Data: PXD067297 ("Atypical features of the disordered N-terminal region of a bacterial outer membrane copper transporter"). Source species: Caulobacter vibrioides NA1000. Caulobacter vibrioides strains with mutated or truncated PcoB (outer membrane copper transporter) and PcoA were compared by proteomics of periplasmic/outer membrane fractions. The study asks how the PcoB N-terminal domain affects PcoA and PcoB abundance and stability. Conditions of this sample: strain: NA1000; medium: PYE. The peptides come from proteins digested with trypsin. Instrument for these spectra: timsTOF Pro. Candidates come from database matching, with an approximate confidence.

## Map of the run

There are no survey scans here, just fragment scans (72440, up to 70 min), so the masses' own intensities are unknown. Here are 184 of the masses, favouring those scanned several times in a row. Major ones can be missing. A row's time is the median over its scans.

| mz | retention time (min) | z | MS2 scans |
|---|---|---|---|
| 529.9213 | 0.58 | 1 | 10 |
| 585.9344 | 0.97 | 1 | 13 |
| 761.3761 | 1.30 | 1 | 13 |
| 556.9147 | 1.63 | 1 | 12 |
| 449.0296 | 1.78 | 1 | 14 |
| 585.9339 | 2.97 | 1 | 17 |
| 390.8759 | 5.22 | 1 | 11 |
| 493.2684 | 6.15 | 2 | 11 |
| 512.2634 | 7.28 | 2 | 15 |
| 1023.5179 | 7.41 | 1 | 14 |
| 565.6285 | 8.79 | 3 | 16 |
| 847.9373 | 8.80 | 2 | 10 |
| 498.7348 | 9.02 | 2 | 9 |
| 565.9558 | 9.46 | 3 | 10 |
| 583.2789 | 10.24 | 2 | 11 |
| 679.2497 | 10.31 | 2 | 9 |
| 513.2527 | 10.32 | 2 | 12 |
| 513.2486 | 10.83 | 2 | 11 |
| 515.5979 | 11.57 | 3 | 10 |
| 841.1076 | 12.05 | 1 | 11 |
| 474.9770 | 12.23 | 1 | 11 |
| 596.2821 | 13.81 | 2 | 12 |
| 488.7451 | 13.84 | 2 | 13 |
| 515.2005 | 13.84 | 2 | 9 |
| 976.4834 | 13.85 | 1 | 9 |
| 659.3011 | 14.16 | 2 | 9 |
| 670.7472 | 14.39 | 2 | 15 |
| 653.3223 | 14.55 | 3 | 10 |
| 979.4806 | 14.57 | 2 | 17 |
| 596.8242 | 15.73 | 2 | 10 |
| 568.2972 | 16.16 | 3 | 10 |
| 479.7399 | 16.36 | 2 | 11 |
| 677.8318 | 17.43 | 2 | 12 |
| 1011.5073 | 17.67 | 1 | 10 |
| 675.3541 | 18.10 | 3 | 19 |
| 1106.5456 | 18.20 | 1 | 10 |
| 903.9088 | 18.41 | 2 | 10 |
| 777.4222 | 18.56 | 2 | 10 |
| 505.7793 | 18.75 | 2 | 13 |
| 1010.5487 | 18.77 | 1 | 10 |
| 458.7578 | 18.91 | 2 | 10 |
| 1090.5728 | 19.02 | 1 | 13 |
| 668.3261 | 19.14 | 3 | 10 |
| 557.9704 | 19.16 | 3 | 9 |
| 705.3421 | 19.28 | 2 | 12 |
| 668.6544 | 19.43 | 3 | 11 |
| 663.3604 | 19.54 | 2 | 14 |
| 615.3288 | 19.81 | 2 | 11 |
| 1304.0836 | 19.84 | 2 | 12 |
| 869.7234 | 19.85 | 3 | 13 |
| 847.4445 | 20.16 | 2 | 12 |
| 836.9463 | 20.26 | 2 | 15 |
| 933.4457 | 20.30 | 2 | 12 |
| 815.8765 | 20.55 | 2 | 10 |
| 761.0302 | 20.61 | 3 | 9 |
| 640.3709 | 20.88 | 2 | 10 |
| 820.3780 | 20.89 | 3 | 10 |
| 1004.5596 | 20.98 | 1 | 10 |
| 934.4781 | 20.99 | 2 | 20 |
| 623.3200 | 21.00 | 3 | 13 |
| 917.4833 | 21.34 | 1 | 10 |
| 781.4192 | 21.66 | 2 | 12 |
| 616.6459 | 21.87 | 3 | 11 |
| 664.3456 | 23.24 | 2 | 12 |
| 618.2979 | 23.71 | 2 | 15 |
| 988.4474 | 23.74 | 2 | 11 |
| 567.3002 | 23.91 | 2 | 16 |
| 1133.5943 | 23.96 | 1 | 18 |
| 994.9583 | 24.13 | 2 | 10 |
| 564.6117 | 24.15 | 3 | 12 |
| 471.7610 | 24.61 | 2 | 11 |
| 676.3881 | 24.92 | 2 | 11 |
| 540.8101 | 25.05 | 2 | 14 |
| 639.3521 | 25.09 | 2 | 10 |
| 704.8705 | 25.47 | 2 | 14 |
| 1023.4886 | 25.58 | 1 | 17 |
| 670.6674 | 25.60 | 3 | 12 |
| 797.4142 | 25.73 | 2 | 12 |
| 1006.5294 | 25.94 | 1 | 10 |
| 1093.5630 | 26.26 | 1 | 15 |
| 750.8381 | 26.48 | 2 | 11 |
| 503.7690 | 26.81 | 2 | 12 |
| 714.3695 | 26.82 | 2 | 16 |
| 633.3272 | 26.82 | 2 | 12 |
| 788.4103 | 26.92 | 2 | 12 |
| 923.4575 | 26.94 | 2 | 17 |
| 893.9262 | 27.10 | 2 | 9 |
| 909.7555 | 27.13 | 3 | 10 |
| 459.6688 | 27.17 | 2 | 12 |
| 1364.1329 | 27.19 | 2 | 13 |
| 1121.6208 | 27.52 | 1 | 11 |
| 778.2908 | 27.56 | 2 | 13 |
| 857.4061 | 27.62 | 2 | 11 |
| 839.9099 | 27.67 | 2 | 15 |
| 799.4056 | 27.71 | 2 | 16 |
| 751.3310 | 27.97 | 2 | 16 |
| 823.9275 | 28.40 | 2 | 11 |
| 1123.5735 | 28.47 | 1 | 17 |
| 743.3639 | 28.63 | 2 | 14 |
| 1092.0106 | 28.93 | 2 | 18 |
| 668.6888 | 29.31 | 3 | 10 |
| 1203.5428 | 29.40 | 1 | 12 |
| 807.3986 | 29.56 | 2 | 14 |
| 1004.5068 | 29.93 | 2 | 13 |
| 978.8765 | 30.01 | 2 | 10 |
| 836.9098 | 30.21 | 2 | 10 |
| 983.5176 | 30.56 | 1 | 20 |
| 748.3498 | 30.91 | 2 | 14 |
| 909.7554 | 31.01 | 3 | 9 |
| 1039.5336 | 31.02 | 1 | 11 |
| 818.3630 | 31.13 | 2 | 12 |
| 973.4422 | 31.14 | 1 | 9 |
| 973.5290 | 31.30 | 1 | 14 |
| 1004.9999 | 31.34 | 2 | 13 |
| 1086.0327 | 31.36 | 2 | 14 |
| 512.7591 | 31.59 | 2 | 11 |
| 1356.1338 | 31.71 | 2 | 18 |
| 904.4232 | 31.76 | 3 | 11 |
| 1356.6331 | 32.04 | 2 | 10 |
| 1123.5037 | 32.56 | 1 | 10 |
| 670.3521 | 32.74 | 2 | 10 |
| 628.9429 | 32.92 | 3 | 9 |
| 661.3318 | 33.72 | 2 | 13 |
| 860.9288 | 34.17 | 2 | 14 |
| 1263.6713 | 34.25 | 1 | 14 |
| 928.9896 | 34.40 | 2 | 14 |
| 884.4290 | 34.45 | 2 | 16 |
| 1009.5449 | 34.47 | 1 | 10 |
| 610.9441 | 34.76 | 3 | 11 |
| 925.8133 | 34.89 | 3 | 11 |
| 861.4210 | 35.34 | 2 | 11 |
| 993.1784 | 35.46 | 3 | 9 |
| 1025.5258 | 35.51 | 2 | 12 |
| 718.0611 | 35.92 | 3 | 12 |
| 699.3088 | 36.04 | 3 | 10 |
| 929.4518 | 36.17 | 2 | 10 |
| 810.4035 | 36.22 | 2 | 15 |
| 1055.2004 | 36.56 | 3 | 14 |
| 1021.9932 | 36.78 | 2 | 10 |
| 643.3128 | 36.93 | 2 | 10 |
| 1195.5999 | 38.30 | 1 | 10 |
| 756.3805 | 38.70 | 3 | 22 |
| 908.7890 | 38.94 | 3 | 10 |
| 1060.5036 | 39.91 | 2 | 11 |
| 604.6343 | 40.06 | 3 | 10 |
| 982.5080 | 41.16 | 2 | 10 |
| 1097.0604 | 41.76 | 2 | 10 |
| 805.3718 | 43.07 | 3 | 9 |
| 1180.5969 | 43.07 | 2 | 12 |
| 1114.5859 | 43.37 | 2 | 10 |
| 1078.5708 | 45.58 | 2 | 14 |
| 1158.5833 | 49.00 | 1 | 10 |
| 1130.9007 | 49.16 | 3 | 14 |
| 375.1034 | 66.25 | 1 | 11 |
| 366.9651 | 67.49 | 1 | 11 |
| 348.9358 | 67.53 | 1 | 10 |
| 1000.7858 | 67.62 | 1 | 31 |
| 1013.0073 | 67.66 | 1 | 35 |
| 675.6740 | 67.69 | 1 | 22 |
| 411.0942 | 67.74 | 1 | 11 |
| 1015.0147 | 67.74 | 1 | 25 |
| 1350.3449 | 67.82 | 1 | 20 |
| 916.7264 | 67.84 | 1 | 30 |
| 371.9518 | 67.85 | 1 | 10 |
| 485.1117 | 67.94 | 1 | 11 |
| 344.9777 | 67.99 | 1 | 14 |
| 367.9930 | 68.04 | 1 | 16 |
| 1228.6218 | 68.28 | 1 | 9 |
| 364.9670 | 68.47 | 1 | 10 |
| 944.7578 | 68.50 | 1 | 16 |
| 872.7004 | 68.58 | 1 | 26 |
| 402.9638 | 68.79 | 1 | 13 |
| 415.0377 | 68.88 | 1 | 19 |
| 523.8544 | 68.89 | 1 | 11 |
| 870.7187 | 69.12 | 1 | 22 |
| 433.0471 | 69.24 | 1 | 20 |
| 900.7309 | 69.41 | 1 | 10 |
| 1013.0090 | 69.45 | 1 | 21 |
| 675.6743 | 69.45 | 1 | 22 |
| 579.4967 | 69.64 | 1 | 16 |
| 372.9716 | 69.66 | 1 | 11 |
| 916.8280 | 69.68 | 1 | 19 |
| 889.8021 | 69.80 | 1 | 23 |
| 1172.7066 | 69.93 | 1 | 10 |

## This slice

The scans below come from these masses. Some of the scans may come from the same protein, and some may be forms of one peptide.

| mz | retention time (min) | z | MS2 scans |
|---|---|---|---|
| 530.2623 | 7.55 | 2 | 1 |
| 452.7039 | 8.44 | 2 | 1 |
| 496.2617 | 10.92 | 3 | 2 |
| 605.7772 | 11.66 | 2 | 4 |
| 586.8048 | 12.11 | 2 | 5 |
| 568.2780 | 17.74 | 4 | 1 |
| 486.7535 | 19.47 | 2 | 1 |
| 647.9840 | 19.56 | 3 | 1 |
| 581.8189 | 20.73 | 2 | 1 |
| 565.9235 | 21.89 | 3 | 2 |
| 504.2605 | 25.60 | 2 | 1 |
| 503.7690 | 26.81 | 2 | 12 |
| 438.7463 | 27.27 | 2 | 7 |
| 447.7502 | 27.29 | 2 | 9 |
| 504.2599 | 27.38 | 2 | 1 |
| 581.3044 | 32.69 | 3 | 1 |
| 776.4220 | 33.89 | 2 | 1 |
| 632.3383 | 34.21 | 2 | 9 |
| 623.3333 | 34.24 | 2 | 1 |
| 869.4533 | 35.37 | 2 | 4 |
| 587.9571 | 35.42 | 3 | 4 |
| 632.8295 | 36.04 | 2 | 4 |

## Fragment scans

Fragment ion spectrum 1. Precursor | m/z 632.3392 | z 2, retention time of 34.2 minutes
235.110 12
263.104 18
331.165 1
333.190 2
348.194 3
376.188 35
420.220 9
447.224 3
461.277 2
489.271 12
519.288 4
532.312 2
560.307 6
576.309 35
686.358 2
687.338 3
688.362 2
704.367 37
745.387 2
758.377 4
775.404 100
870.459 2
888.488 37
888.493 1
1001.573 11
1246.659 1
Explained peaks: 333.19 is y3 +SAR, 420.22 is y4 +S, 519.29 is y5 +V, 576.31 is y6 +G, 704.37 is y7 +Q, 775.40 is y8 +A, 888.49 is y9 +I, 1001.57 is y10 +L, 263.10 is b2 +DF, 376.19 is b3 +L, 489.27 is b4 +I, 560.31 is b5 +A, 688.36 is b6 +Q, 745.39 is b7 +G, 686.36 is y7-H2O, 687.34 is y7-NH3, 758.38 is y8-NH3, 235.11 is a2, 348.19 is a3, 461.28 is a4, 532.31 is a5
Matches: {"DFLIAQGVSSAR": "99%"}

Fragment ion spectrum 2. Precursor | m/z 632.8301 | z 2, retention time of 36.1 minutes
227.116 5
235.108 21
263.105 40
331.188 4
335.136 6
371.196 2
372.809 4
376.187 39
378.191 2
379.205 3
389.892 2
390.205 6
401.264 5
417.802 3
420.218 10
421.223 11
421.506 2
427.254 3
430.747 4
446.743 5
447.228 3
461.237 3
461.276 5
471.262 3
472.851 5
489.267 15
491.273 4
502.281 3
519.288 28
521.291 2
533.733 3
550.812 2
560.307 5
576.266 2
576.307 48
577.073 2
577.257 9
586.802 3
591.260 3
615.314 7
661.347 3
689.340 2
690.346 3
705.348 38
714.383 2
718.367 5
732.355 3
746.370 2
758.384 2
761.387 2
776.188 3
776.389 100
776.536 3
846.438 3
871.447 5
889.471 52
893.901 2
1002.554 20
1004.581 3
Compared with scan 1, this peptide measures about 0.98 Da heavier. Recurring here: scan 1's b2, b3, b4, b5, y4, y5 and y6. Shifted by that mass: that scan's b6 to 689.34, b7 to 746.37, y7 to 705.35, y8 to 776.39, y9 to 889.47.
Explained peaks: 420.22 is y4, 519.29 is y5 +V, 576.31 is y6 +G, 705.35 is y7 +Q[Deamidated], 776.39 is y8 +A, 889.47 is y9 +I, 1002.55 is y10 +L, 263.11 is b2 +DF, 376.19 is b3 +L, 489.27 is b4 +I, 560.31 is b5 +A, 689.34 is b6 +Q[Deamidated], 746.37 is b7 +G, 758.38 is y8-H2O, 471.26 is b4-H2O, 235.11 is a2, 461.28 is a4, 427.25 is int(LIAQ[Deamidated])
Matches: {"DFLIAQ[Deamidated]GVSSAR": "99%"}

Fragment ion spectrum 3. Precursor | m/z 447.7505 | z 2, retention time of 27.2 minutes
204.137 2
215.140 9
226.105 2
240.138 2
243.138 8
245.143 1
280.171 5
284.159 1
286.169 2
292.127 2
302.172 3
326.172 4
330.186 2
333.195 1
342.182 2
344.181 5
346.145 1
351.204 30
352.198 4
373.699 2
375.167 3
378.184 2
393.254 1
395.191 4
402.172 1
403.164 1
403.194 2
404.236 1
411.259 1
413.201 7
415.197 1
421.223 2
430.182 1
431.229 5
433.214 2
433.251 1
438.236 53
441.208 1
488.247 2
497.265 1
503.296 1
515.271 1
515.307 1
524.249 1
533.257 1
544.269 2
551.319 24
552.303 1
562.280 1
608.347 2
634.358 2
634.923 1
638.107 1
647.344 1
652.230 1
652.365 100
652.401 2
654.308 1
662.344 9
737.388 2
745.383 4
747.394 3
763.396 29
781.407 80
Explained peaks: 204.14 is y2 +GK, 351.20 is y3 +F, 438.24 is y4 +S, 551.32 is y5 +I, 652.37 is y6 +T, 781.41 is y7 +E, 243.14 is b2 +IE, 344.18 is b3 +T, 333.20 is y3-H2O, 634.36 is y6-H2O, 763.40 is y7-H2O, 326.17 is b3-H2O, 215.14 is a2, 284.16 is int(TIS-H2O), 292.13 is int(SFG), 302.17 is int(TIS)
Matches: {"IETISFGK": "99%"}

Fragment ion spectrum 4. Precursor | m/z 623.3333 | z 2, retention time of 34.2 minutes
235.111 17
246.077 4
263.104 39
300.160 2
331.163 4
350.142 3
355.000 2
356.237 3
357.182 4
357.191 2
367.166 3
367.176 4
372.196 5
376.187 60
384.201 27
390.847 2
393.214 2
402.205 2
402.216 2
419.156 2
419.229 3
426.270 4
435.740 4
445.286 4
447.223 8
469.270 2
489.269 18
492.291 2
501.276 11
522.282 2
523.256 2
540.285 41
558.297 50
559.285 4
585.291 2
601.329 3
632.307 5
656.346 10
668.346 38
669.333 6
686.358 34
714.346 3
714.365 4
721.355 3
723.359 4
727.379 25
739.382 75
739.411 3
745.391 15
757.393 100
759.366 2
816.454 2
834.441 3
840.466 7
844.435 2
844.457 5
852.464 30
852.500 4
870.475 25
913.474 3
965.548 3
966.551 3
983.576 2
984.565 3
Explained peaks: 402.21 is y4, 501.28 is y5 +V, 558.30 is y6 +G, 686.36 is y7 +Q, 757.39 is y8 +A, 870.48 is y9 +I, 435.74 is y9++, 983.58 is y10 +L, 492.29 is y10++, 263.10 is b2 +DF, 376.19 is b3 +L, 489.27 is b4 +I, 745.39 is b7 +AQG, 844.46 is b8 +V, 913.47 is b9 +S[Dehydrated], 384.20 is y4-H2O, 540.29 is y6-H2O, 668.35 is y7-H2O, 669.33 is y7-NH3, 739.38 is y8-H2O, 852.46 is y9-H2O, 965.55 is y10-H2O, 966.55 is y10-NH3, 727.38 is b7-H2O, 235.11 is a2, 816.45 is a8, 426.27 is int(LIAQ)
Matches: {"DFLIAQGVS[Dehydrated]SAR": "50%", "DFLIAQGVSS[Dehydrated]AR": "40%"}
These differ only in where the modification sits.

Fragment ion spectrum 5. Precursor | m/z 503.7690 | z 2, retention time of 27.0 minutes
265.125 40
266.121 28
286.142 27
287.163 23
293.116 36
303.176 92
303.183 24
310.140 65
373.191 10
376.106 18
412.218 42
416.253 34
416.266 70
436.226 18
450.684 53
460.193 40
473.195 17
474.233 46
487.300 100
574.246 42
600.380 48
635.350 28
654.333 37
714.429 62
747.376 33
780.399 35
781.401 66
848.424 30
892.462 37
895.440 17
Explained peaks: 303.18 is y3 +GAR, 416.27 is y4 +L, 487.30 is y5 +A, 600.38 is y6 +L, 714.43 is y7 +N, 293.12 is b2 +EY, 574.25 is b5-NH3
Matches: {"EYNLALGAR": "99%"}

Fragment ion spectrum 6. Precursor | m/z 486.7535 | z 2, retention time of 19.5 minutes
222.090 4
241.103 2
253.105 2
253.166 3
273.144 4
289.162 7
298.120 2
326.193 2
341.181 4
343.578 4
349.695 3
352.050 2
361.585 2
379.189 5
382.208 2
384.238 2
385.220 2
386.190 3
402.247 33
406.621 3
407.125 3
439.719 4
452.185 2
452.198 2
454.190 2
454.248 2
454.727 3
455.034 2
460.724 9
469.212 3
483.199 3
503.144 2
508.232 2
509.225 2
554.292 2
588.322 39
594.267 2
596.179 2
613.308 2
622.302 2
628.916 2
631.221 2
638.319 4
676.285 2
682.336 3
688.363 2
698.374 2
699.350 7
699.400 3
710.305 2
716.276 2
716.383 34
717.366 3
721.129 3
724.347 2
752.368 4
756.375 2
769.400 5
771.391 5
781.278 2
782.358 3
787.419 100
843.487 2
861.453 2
Explained peaks: 289.16 is y2 +NR, 402.25 is y3 +L, 588.32 is y4 +W, 716.38 is y5 +Q, 787.42 is y6 +A, 384.24 is y3-H2O, 385.22 is y3-NH3, 699.35 is y5-NH3
Matches: {"GQAQWLNR": "99%"}

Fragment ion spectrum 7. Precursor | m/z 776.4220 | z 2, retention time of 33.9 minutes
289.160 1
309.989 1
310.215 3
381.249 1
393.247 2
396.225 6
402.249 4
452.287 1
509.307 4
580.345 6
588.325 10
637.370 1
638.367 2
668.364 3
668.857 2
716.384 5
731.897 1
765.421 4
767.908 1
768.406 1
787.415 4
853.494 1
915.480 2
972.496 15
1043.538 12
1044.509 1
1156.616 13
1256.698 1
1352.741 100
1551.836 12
Compared with scan 6, this peptide measures about 579.34 Da heavier. The peaks in common include scan 6's y2, y3, y4, y5 and y6.
Explained peaks: 289.16 is y2 +NR, 402.25 is y3 +L, 588.33 is y4 +W, 716.38 is y5 +Q, 787.42 is y6 +A, 915.48 is y7 +Q, 972.50 is y8 +G, 1043.54 is y9 +A, 1156.62 is y10 +L, 1352.74 is y12 +PV, 396.23 is b4, 509.31 is b5 +L, 580.35 is b6 +A, 637.37 is b7 +G, 765.42 is b8 +Q, 668.36 is y12-NH3++, 767.91 is parent-NH3++, 1551.84 is parent, 381.25 is int(PVLA), 768.41 is parent-NH3++ iso1
Matches: {"AQPVLAGQAQWLNR": "99%"}

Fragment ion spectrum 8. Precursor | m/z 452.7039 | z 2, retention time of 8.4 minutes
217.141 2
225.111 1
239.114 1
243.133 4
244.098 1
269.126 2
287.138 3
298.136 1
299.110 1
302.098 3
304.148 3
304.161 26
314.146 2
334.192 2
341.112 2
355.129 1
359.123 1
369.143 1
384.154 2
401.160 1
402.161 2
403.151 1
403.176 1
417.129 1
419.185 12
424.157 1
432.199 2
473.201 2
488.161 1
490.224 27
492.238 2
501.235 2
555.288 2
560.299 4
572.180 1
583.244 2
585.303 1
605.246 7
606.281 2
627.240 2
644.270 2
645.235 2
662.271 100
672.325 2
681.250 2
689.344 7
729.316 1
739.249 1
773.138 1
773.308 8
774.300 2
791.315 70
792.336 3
Explained peaks: 304.16 is y2 +ER, 419.19 is y3 +D, 490.22 is y4 +A, 605.25 is y5 +N[Deamidated], 662.27 is y6 +G, 791.32 is y7 +E, 243.13 is b2 +IE, 287.14 is y2-NH3, 402.16 is y3-NH3, 473.20 is y4-NH3, 773.31 is y7-H2O, 302.10 is int(EGN[Deamidated])
Matches: {"IEGN[Deamidated]ADER": "99%"}

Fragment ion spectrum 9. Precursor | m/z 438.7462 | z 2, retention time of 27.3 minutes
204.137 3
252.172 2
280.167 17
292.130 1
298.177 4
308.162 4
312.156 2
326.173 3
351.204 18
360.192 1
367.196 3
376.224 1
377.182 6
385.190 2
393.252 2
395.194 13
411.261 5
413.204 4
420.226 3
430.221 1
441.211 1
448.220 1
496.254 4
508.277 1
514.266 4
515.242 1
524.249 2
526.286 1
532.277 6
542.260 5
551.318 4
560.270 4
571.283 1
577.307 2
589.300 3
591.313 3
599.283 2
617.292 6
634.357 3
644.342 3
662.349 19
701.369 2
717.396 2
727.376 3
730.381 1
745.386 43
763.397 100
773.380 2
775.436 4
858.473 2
Compared with scan 3, this peptide measures about 18.01 Da lighter. Shared peaks include scan 3's y2, y3 and y5. Shifted by that mass: that scan's b3 to 326.17, y6 to 634.36, y7 to 763.40.
Explained peaks: 204.14 is y2 +GK, 351.20 is y3 +F, 551.32 is y5 +IS, 634.36 is y6 +T[Dehydrated], 763.40 is y7 +E, 326.17 is b3 +IET[Dehydrated], 526.29 is b5 +IS, 730.38 is b7 +FG, 420.23 is y4-H2O, 745.39 is y7-H2O, 308.16 is b3-H2O, 508.28 is b5-H2O, 298.18 is a3, 292.13 is int(SFG), 413.20 is int(ET[Dehydrated]IS)
Matches: {"IET[Dehydrated]ISFGK": "70%", "IE[Dehydrated]TISFGK": "20%"}
These differ only in where the modification sits.

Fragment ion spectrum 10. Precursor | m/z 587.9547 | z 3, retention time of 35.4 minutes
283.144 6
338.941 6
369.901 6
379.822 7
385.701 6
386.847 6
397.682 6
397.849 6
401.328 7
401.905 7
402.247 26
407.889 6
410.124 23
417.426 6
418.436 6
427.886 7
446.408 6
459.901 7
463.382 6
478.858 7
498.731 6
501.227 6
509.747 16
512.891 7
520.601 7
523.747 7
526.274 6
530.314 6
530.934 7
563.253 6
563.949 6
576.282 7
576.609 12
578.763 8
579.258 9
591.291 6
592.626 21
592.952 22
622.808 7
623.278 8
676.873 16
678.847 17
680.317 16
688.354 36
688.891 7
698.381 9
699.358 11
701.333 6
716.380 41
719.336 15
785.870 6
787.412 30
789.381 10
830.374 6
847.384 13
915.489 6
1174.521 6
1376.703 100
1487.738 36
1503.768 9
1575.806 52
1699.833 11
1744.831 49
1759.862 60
Explained peaks: 402.25 is y3 +LNR, 716.38 is y5 +QW, 787.41 is y6 +A, 915.49 is y7 +Q, 676.87 is y12++, 410.12 is b4, 719.34 is b7 +PVL, 847.38 is b9 +AG, 1174.52 is b12 +QAQ, 699.36 is y5-NH3, 385.70 is y6-NH3++, 701.33 is b7-H2O, 830.37 is b9-NH3
Matches: {"ADAQPVLAGQAQWLNR and an aluminium ion in place of three protons (+23.958 Da), position not fixed by the fragments": "40%"}

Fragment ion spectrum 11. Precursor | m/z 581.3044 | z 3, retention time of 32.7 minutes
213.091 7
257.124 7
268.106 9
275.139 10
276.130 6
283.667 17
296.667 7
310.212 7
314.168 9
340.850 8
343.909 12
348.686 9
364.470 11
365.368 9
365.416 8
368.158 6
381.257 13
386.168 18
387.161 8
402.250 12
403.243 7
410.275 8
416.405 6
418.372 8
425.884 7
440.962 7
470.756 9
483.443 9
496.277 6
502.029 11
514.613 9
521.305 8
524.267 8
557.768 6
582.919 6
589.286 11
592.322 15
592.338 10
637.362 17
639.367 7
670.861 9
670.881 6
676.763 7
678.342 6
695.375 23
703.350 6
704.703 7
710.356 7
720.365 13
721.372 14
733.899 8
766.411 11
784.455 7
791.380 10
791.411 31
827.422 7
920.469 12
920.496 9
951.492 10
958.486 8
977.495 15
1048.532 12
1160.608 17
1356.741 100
Explained peaks: 402.25 is y3 +LNR, 592.32 is y4 +W[Trp->Kynurenin], 296.67 is y4++, 720.37 is y5 +Q, 791.41 is y6 +A, 524.27 is y9++ +AGQ, 1160.61 is y10 +L, 1356.74 is y12 +PV, 386.17 is b4, 695.38 is b7 +PVL, 766.41 is b8 +A, 951.49 is b10 +GQ, 703.35 is y5-NH3, 827.42 is y15-NH3++, 368.16 is b4-H2O, 678.34 is b7-NH3, 257.12 is int(AGQ), 310.21 is int(PVL)
Matches: {"ADAQPVLAGQAQW[Trp->Kynurenin]LNR": "85%"}

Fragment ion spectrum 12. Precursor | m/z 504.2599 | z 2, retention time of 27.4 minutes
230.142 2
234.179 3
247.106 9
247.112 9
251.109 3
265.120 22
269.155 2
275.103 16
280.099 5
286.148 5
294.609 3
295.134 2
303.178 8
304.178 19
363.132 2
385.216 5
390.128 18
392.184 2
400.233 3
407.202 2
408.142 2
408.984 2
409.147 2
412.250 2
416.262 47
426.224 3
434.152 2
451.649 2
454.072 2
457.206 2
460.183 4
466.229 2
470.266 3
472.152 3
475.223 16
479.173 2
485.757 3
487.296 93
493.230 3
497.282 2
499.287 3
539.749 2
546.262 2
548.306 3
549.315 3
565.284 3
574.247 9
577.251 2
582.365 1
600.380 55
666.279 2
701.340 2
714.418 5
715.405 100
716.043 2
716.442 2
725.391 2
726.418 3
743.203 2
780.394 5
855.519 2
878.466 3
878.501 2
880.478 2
Relative to scan 5, the neutral mass is about 0.98 Da heavier. Shared peaks include scan 5's y3, y4, y5 and y6. Shifted by that mass: that scan's y7 to 715.41.
Explained peaks: 303.18 is y3 +GAR, 416.26 is y4 +L, 487.30 is y5 +A, 600.38 is y6 +L, 715.41 is y7 +N[Deamidated], 878.47 is y8 +Y, 408.14 is b3 +EYN[Deamidated], 286.15 is y3-NH3, 470.27 is y5-NH3, 275.10 is b2-H2O, 390.13 is b3-H2O, 574.25 is b5-H2O, 265.12 is a2
Matches: {"EYN[Deamidated]LALGAR": "99%"}

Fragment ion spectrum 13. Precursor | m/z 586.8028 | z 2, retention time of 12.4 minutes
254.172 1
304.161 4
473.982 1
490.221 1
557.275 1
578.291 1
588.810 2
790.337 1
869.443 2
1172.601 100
Explained peaks: 304.16 is y2 +ER, 490.22 is y4 +AD, 790.34 is y7 +EGN, 869.44 is b8, 578.29 is parent-NH3++, 1172.60 is parent
Matches: {"IRIEGNADER": "90%"}

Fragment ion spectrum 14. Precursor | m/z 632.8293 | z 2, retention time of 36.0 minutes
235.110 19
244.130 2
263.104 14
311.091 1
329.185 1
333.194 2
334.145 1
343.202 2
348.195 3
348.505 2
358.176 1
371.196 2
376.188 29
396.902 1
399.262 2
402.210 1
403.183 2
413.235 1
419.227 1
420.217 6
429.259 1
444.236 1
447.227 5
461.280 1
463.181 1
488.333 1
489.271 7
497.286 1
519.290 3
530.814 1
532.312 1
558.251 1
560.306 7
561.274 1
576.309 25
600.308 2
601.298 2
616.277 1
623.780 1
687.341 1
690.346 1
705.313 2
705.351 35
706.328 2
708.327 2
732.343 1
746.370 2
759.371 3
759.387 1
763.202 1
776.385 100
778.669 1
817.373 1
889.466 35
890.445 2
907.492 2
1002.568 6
The same precursor as scan 2 and at about the same time. Shared peaks include that scan's b7, y4, y5, y6, y7, y8, y9 and y10.
Explained peaks: 333.19 is y3 +SAR, 420.22 is y4 +S, 519.29 is y5 +V, 576.31 is y6 +G, 705.35 is y7 +Q[Deamidated], 776.39 is y8 +A, 889.47 is y9 +I, 1002.57 is y10 +L, 263.10 is b2 +DF, 376.19 is b3 +L, 489.27 is b4 +I, 560.31 is b5 +A, 746.37 is b7 +Q[Deamidated]G, 402.21 is y4-H2O, 687.34 is y7-H2O, 759.37 is y8-NH3, 358.18 is b3-H2O, 235.11 is a2, 348.20 is a3, 532.31 is a5, 244.13 is int(GVS)
Matches: {"DFLIAQ[Deamidated]GVSSAR": "99%"}

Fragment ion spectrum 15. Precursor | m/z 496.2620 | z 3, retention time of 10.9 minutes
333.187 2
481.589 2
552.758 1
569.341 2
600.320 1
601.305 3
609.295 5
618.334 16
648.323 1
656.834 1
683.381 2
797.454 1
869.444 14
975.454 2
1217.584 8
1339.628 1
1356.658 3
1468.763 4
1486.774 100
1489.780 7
Explained peaks: 333.19 is y3 +GTR, 618.33 is y5 +ER, 975.45 is y9, 552.76 is y10++ +E, 1217.58 is y11 +I, 609.30 is y11++, 569.34 is b5, 683.38 is b6 +N, 869.44 is b8 +AD, 656.83 is b12++, 600.32 is y5-H2O, 601.31 is y5-NH3, 1356.66 is y12-NH3, 648.32 is b12-NH3++, 1486.77 is parent
Matches: {"IRIEGNADERGTR": "99%"}

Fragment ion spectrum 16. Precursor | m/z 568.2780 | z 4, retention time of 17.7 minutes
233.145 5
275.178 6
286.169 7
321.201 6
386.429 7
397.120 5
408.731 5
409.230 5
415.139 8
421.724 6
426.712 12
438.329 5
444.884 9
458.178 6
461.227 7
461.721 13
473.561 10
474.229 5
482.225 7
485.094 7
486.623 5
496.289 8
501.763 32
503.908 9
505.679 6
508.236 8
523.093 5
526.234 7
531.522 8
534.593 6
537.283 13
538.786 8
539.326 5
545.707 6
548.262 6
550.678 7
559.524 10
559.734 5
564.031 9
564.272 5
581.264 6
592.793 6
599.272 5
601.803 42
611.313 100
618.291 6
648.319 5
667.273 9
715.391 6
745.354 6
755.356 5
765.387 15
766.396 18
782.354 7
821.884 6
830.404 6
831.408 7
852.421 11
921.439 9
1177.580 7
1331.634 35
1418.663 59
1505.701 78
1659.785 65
Explained peaks: 408.73 is y7++, 501.76 is y8++ +W, 537.28 is y9++ +A, 601.80 is y10++ +E, 1331.63 is y11 +E, 1418.66 is y12 +S, 473.56 is y12+++, 1505.70 is y13 +S, 1659.79 is y15 +PG, 830.40 is y15++, 496.29 is b4, 611.31 is b5 +D, 765.39 is b7 +PG, 852.42 is b8 +S, 426.71 is b8++, 599.27 is b11++ +SEE, 592.79 is y10-H2O++, 821.88 is y15-NH3++, 921.44 is b9-H2O, 461.23 is b9-H2O++, 461.72 is b9-NH3++, 526.23 is b10-NH3++, 564.03 is parent-NH3++++
Matches: {"ERPIDPGSSEEAWAKNRN[Deamidated]GR": "55%", "ERPIDPGSSEEAWAKN[Deamidated]RNGR": "30%"}
These differ only in where the modification sits.

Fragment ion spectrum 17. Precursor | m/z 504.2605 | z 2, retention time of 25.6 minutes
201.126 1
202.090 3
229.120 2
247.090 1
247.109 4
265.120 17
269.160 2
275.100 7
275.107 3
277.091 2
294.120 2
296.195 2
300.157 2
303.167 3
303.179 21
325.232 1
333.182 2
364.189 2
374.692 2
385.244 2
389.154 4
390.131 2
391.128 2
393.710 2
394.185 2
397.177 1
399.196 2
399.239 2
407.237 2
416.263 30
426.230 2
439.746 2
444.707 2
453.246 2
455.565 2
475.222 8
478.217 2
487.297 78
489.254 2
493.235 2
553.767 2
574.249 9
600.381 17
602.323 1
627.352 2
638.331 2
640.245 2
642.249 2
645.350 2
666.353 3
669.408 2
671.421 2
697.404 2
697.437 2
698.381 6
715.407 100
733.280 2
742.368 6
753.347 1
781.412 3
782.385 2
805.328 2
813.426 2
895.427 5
The same precursor as scan 12, but 2 min earlier. Recurring here: scan 12's y3, y4, y5, y6 and y7.
Explained peaks: 303.18 is y3 +GAR, 416.26 is y4 +L, 487.30 is y5 +A, 600.38 is y6 +L, 715.41 is y7 +N[Deamidated], 439.75 is y8++ +Y, 399.24 is y4-NH3, 698.38 is y7-NH3, 275.10 is b2-H2O, 390.13 is b3-H2O, 574.25 is b5-H2O, 265.12 is a2, 229.12 is int(N[Deamidated]L), 300.16 is int(N[Deamidated]LA)
Matches: {"EYN[Deamidated]LALGAR": "99%"}

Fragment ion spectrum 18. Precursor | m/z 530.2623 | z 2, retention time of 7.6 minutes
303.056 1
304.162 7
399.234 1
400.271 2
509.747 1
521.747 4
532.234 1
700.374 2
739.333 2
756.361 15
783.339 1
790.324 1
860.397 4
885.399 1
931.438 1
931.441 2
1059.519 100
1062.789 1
Against scan 13, this peptide measures about 113.08 Da lighter. Recurring here: that scan's y2 and y7. Shifted by that mass: scan 13's b8 to 756.36 (b7 here).
Explained peaks: 304.16 is y2 +ER, 790.32 is y7, 399.23 is b3 +RIE, 756.36 is b7, 885.40 is b8 +E, 739.33 is b7-NH3, 521.75 is parent-NH3++, 1059.52 is parent
Matches: {"RIEGNADER": "99%"}

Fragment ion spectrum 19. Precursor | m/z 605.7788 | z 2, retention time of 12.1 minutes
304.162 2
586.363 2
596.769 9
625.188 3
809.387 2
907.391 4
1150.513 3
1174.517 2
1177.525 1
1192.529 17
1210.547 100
Explained peaks: 304.16 is y2 +ER, 907.39 is b8, 625.19 is y5-NH3, 596.77 is parent-H2O++, 1210.55 is parent
Matches: {"IRIEGNADER, carrying a calcium ion in place of two protons (+37.947 Da) at an undetermined site": "40%"}

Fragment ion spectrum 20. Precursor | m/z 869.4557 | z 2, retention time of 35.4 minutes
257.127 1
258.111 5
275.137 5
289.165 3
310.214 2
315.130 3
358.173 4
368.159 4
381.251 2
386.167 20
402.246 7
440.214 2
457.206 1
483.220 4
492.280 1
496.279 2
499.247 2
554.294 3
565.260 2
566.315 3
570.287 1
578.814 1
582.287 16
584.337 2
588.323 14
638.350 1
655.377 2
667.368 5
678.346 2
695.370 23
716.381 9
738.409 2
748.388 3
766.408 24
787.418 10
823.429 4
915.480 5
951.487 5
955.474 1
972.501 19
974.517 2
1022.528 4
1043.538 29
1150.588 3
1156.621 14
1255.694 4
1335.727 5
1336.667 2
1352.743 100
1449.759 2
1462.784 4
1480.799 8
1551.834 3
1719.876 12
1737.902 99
Against scan 11, this peptide measures about 3.99 Da lighter. The peaks in common include scan 11's b4, b7, b8, b10 and y3. Moved by the same mass: scan 11's y4 to 588.32, y5 to 716.38, y6 to 787.42, y10 to 1156.62, y12 to 1352.74.
Explained peaks: 289.17 is y2 +NR, 402.25 is y3 +L, 588.32 is y4 +W, 716.38 is y5 +Q, 787.42 is y6 +A, 915.48 is y7 +Q, 972.50 is y8 +G, 1043.54 is y9 +A, 1156.62 is y10 +L, 578.81 is y10++, 1255.69 is y11 +V, 1352.74 is y12 +P, 1480.80 is y13 +Q, 1551.83 is y14 +A, 258.11 is b3 +ADA, 386.17 is b4 +Q, 483.22 is b5 +P, 582.29 is b6 +V, 695.37 is b7 +L, 766.41 is b8 +A, 823.43 is b9 +G, 951.49 is b10 +Q, 1022.53 is b11 +A, 1150.59 is b12 +Q, 1336.67 is b13 +W, 1449.76 is b14 +L, 955.47 is y8-NH3, 1335.73 is y12-NH3, 368.16 is b4-H2O, 565.26 is b6-NH3, 678.35 is b7-NH3, 358.17 is a4, 554.29 is a6, 738.41 is a8, 1737.90 is parent, 310.21 is int(PVL), 315.13 is int(DAQ), 381.25 is int(PVLA)
Matches: {"ADAQPVLAGQAQWLNR": "99%"}

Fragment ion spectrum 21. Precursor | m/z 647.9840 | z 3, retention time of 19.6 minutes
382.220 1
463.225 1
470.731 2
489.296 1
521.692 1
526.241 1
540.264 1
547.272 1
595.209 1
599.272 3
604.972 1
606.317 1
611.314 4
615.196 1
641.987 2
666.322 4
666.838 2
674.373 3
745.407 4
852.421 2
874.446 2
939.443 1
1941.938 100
Explained peaks: 674.37 is y5, 745.41 is y6 +A, 874.45 is y7 +E, 666.32 is y12++, 604.97 is y16+++, 611.31 is b5, 852.42 is b8 +PGS, 939.44 is b9 +S, 599.27 is b11++ +EE, 526.24 is b10-NH3++, 641.99 is parent-H2O+++, 1941.94 is parent
Matches: {"ERPIDPGSSEEAWAKNR": "90%"}

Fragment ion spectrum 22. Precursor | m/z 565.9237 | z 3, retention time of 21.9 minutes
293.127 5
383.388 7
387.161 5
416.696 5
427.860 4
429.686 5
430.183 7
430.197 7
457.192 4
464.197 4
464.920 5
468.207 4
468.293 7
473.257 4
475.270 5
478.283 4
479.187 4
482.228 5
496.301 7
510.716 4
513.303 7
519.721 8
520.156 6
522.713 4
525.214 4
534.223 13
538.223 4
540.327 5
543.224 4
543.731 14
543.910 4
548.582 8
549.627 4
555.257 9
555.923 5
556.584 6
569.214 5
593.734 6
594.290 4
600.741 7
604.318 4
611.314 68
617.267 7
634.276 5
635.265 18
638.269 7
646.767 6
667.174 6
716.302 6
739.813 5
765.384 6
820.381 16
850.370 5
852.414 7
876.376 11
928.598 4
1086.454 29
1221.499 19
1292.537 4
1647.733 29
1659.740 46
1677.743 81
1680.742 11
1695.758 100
Relative to scan 21, the neutral mass is about 246.18 Da lighter. The peaks in common include scan 21's b5 and b8. Moved by the same mass, divided by the ion's charge: that scan's y12++ to 543.22 (y10++ here).
Explained peaks: 475.27 is y4, 604.32 is y5 +E, 543.22 is y10++, 600.74 is y11++ +D, 611.31 is b5, 765.38 is b7 +PG, 852.41 is b8 +S, 1221.50 is b11 +SE[Cation:Al]E, 1292.54 is b12 +A, 646.77 is b12++, 739.81 is b13++ +W, 457.19 is y8-H2O++, 534.22 is y10-H2O++, 478.28 is b4-H2O, 594.29 is b5-NH3, 538.22 is b10-NH3++, 638.27 is b12-NH3++, 1695.76 is parent
Matches: {"ERPIDPGSSEEAWAK plus an aluminium ion in place of three protons (+23.958 Da), site not determined": "90%"}

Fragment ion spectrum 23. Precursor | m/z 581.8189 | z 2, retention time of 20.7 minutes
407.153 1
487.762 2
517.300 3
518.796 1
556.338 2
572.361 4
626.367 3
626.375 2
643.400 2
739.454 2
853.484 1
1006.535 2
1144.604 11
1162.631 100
Explained peaks: 572.36 is y5, 643.40 is y6 +A, 517.30 is y9++ +YNL, 407.15 is b3 +EYN, 626.38 is y6-NH3, 739.45 is y7-NH3, 853.48 is y8-NH3, 1162.63 is parent
Matches: {"EYNLALGARR": "90%"}

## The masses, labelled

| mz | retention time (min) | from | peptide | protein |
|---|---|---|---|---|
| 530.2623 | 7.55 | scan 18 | RIEGNADER | pal |
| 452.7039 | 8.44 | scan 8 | IEGN[Deamidated]ADER | pal |
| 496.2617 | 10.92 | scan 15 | IRIEGNADERGTR | pal |
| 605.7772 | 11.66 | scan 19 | IRIEGNADER plus a calcium ion in place of two protons (+37.947 Da), site not determined (only a guess) | pal, if the peptide is right |
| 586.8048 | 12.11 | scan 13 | IRIEGNADER | pal |
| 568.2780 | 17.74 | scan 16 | ERPIDPGSSEEAWAKNRN[Deamidated]GR (site uncertain) | pal |
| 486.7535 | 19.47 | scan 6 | GQAQWLNR | pal |
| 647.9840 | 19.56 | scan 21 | ERPIDPGSSEEAWAKNR | pal |
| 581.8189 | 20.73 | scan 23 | EYNLALGARR | pal |
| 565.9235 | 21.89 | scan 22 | ERPIDPGSSEEAWAK and an aluminium ion in place of three protons (+23.958 Da), position not fixed by the fragments | pal |
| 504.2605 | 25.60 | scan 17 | EYN[Deamidated]LALGAR | pal |
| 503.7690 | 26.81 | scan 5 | EYNLALGAR | pal |
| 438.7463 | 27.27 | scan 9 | IET[Dehydrated]ISFGK (site uncertain) | pal |
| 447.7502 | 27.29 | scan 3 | IETISFGK | pal |
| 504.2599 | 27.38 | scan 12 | EYN[Deamidated]LALGAR | pal |
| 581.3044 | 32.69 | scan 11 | ADAQPVLAGQAQW[Trp->Kynurenin]LNR | pal |
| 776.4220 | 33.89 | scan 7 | AQPVLAGQAQWLNR | pal |
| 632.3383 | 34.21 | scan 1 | DFLIAQGVSSAR | pal |
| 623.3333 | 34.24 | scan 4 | DFLIAQGVS[Dehydrated]SAR (site uncertain) | pal |
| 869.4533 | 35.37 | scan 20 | ADAQPVLAGQAQWLNR | pal |
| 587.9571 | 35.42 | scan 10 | ADAQPVLAGQAQWLNR + an aluminium ion in place of three protons (+23.958 Da) (site open) (only a guess) | pal, if the peptide is right |
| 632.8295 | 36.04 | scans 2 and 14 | DFLIAQ[Deamidated]GVSSAR | pal |

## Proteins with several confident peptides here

- Scans 1, 2, 3, 4, 5, 6, 7, 8, 9, 11, 12, 13, 14, 15, 16, 17, 18, 20, 21, 22 and 23: 14 peptides of Peptidoglycan-associated lipoprotein (pal, A0A0H3CC28). These scans cover residues 92-107, 113-135 and 141-180 of its 188 residues. Scans 10 and 19 may belong here too.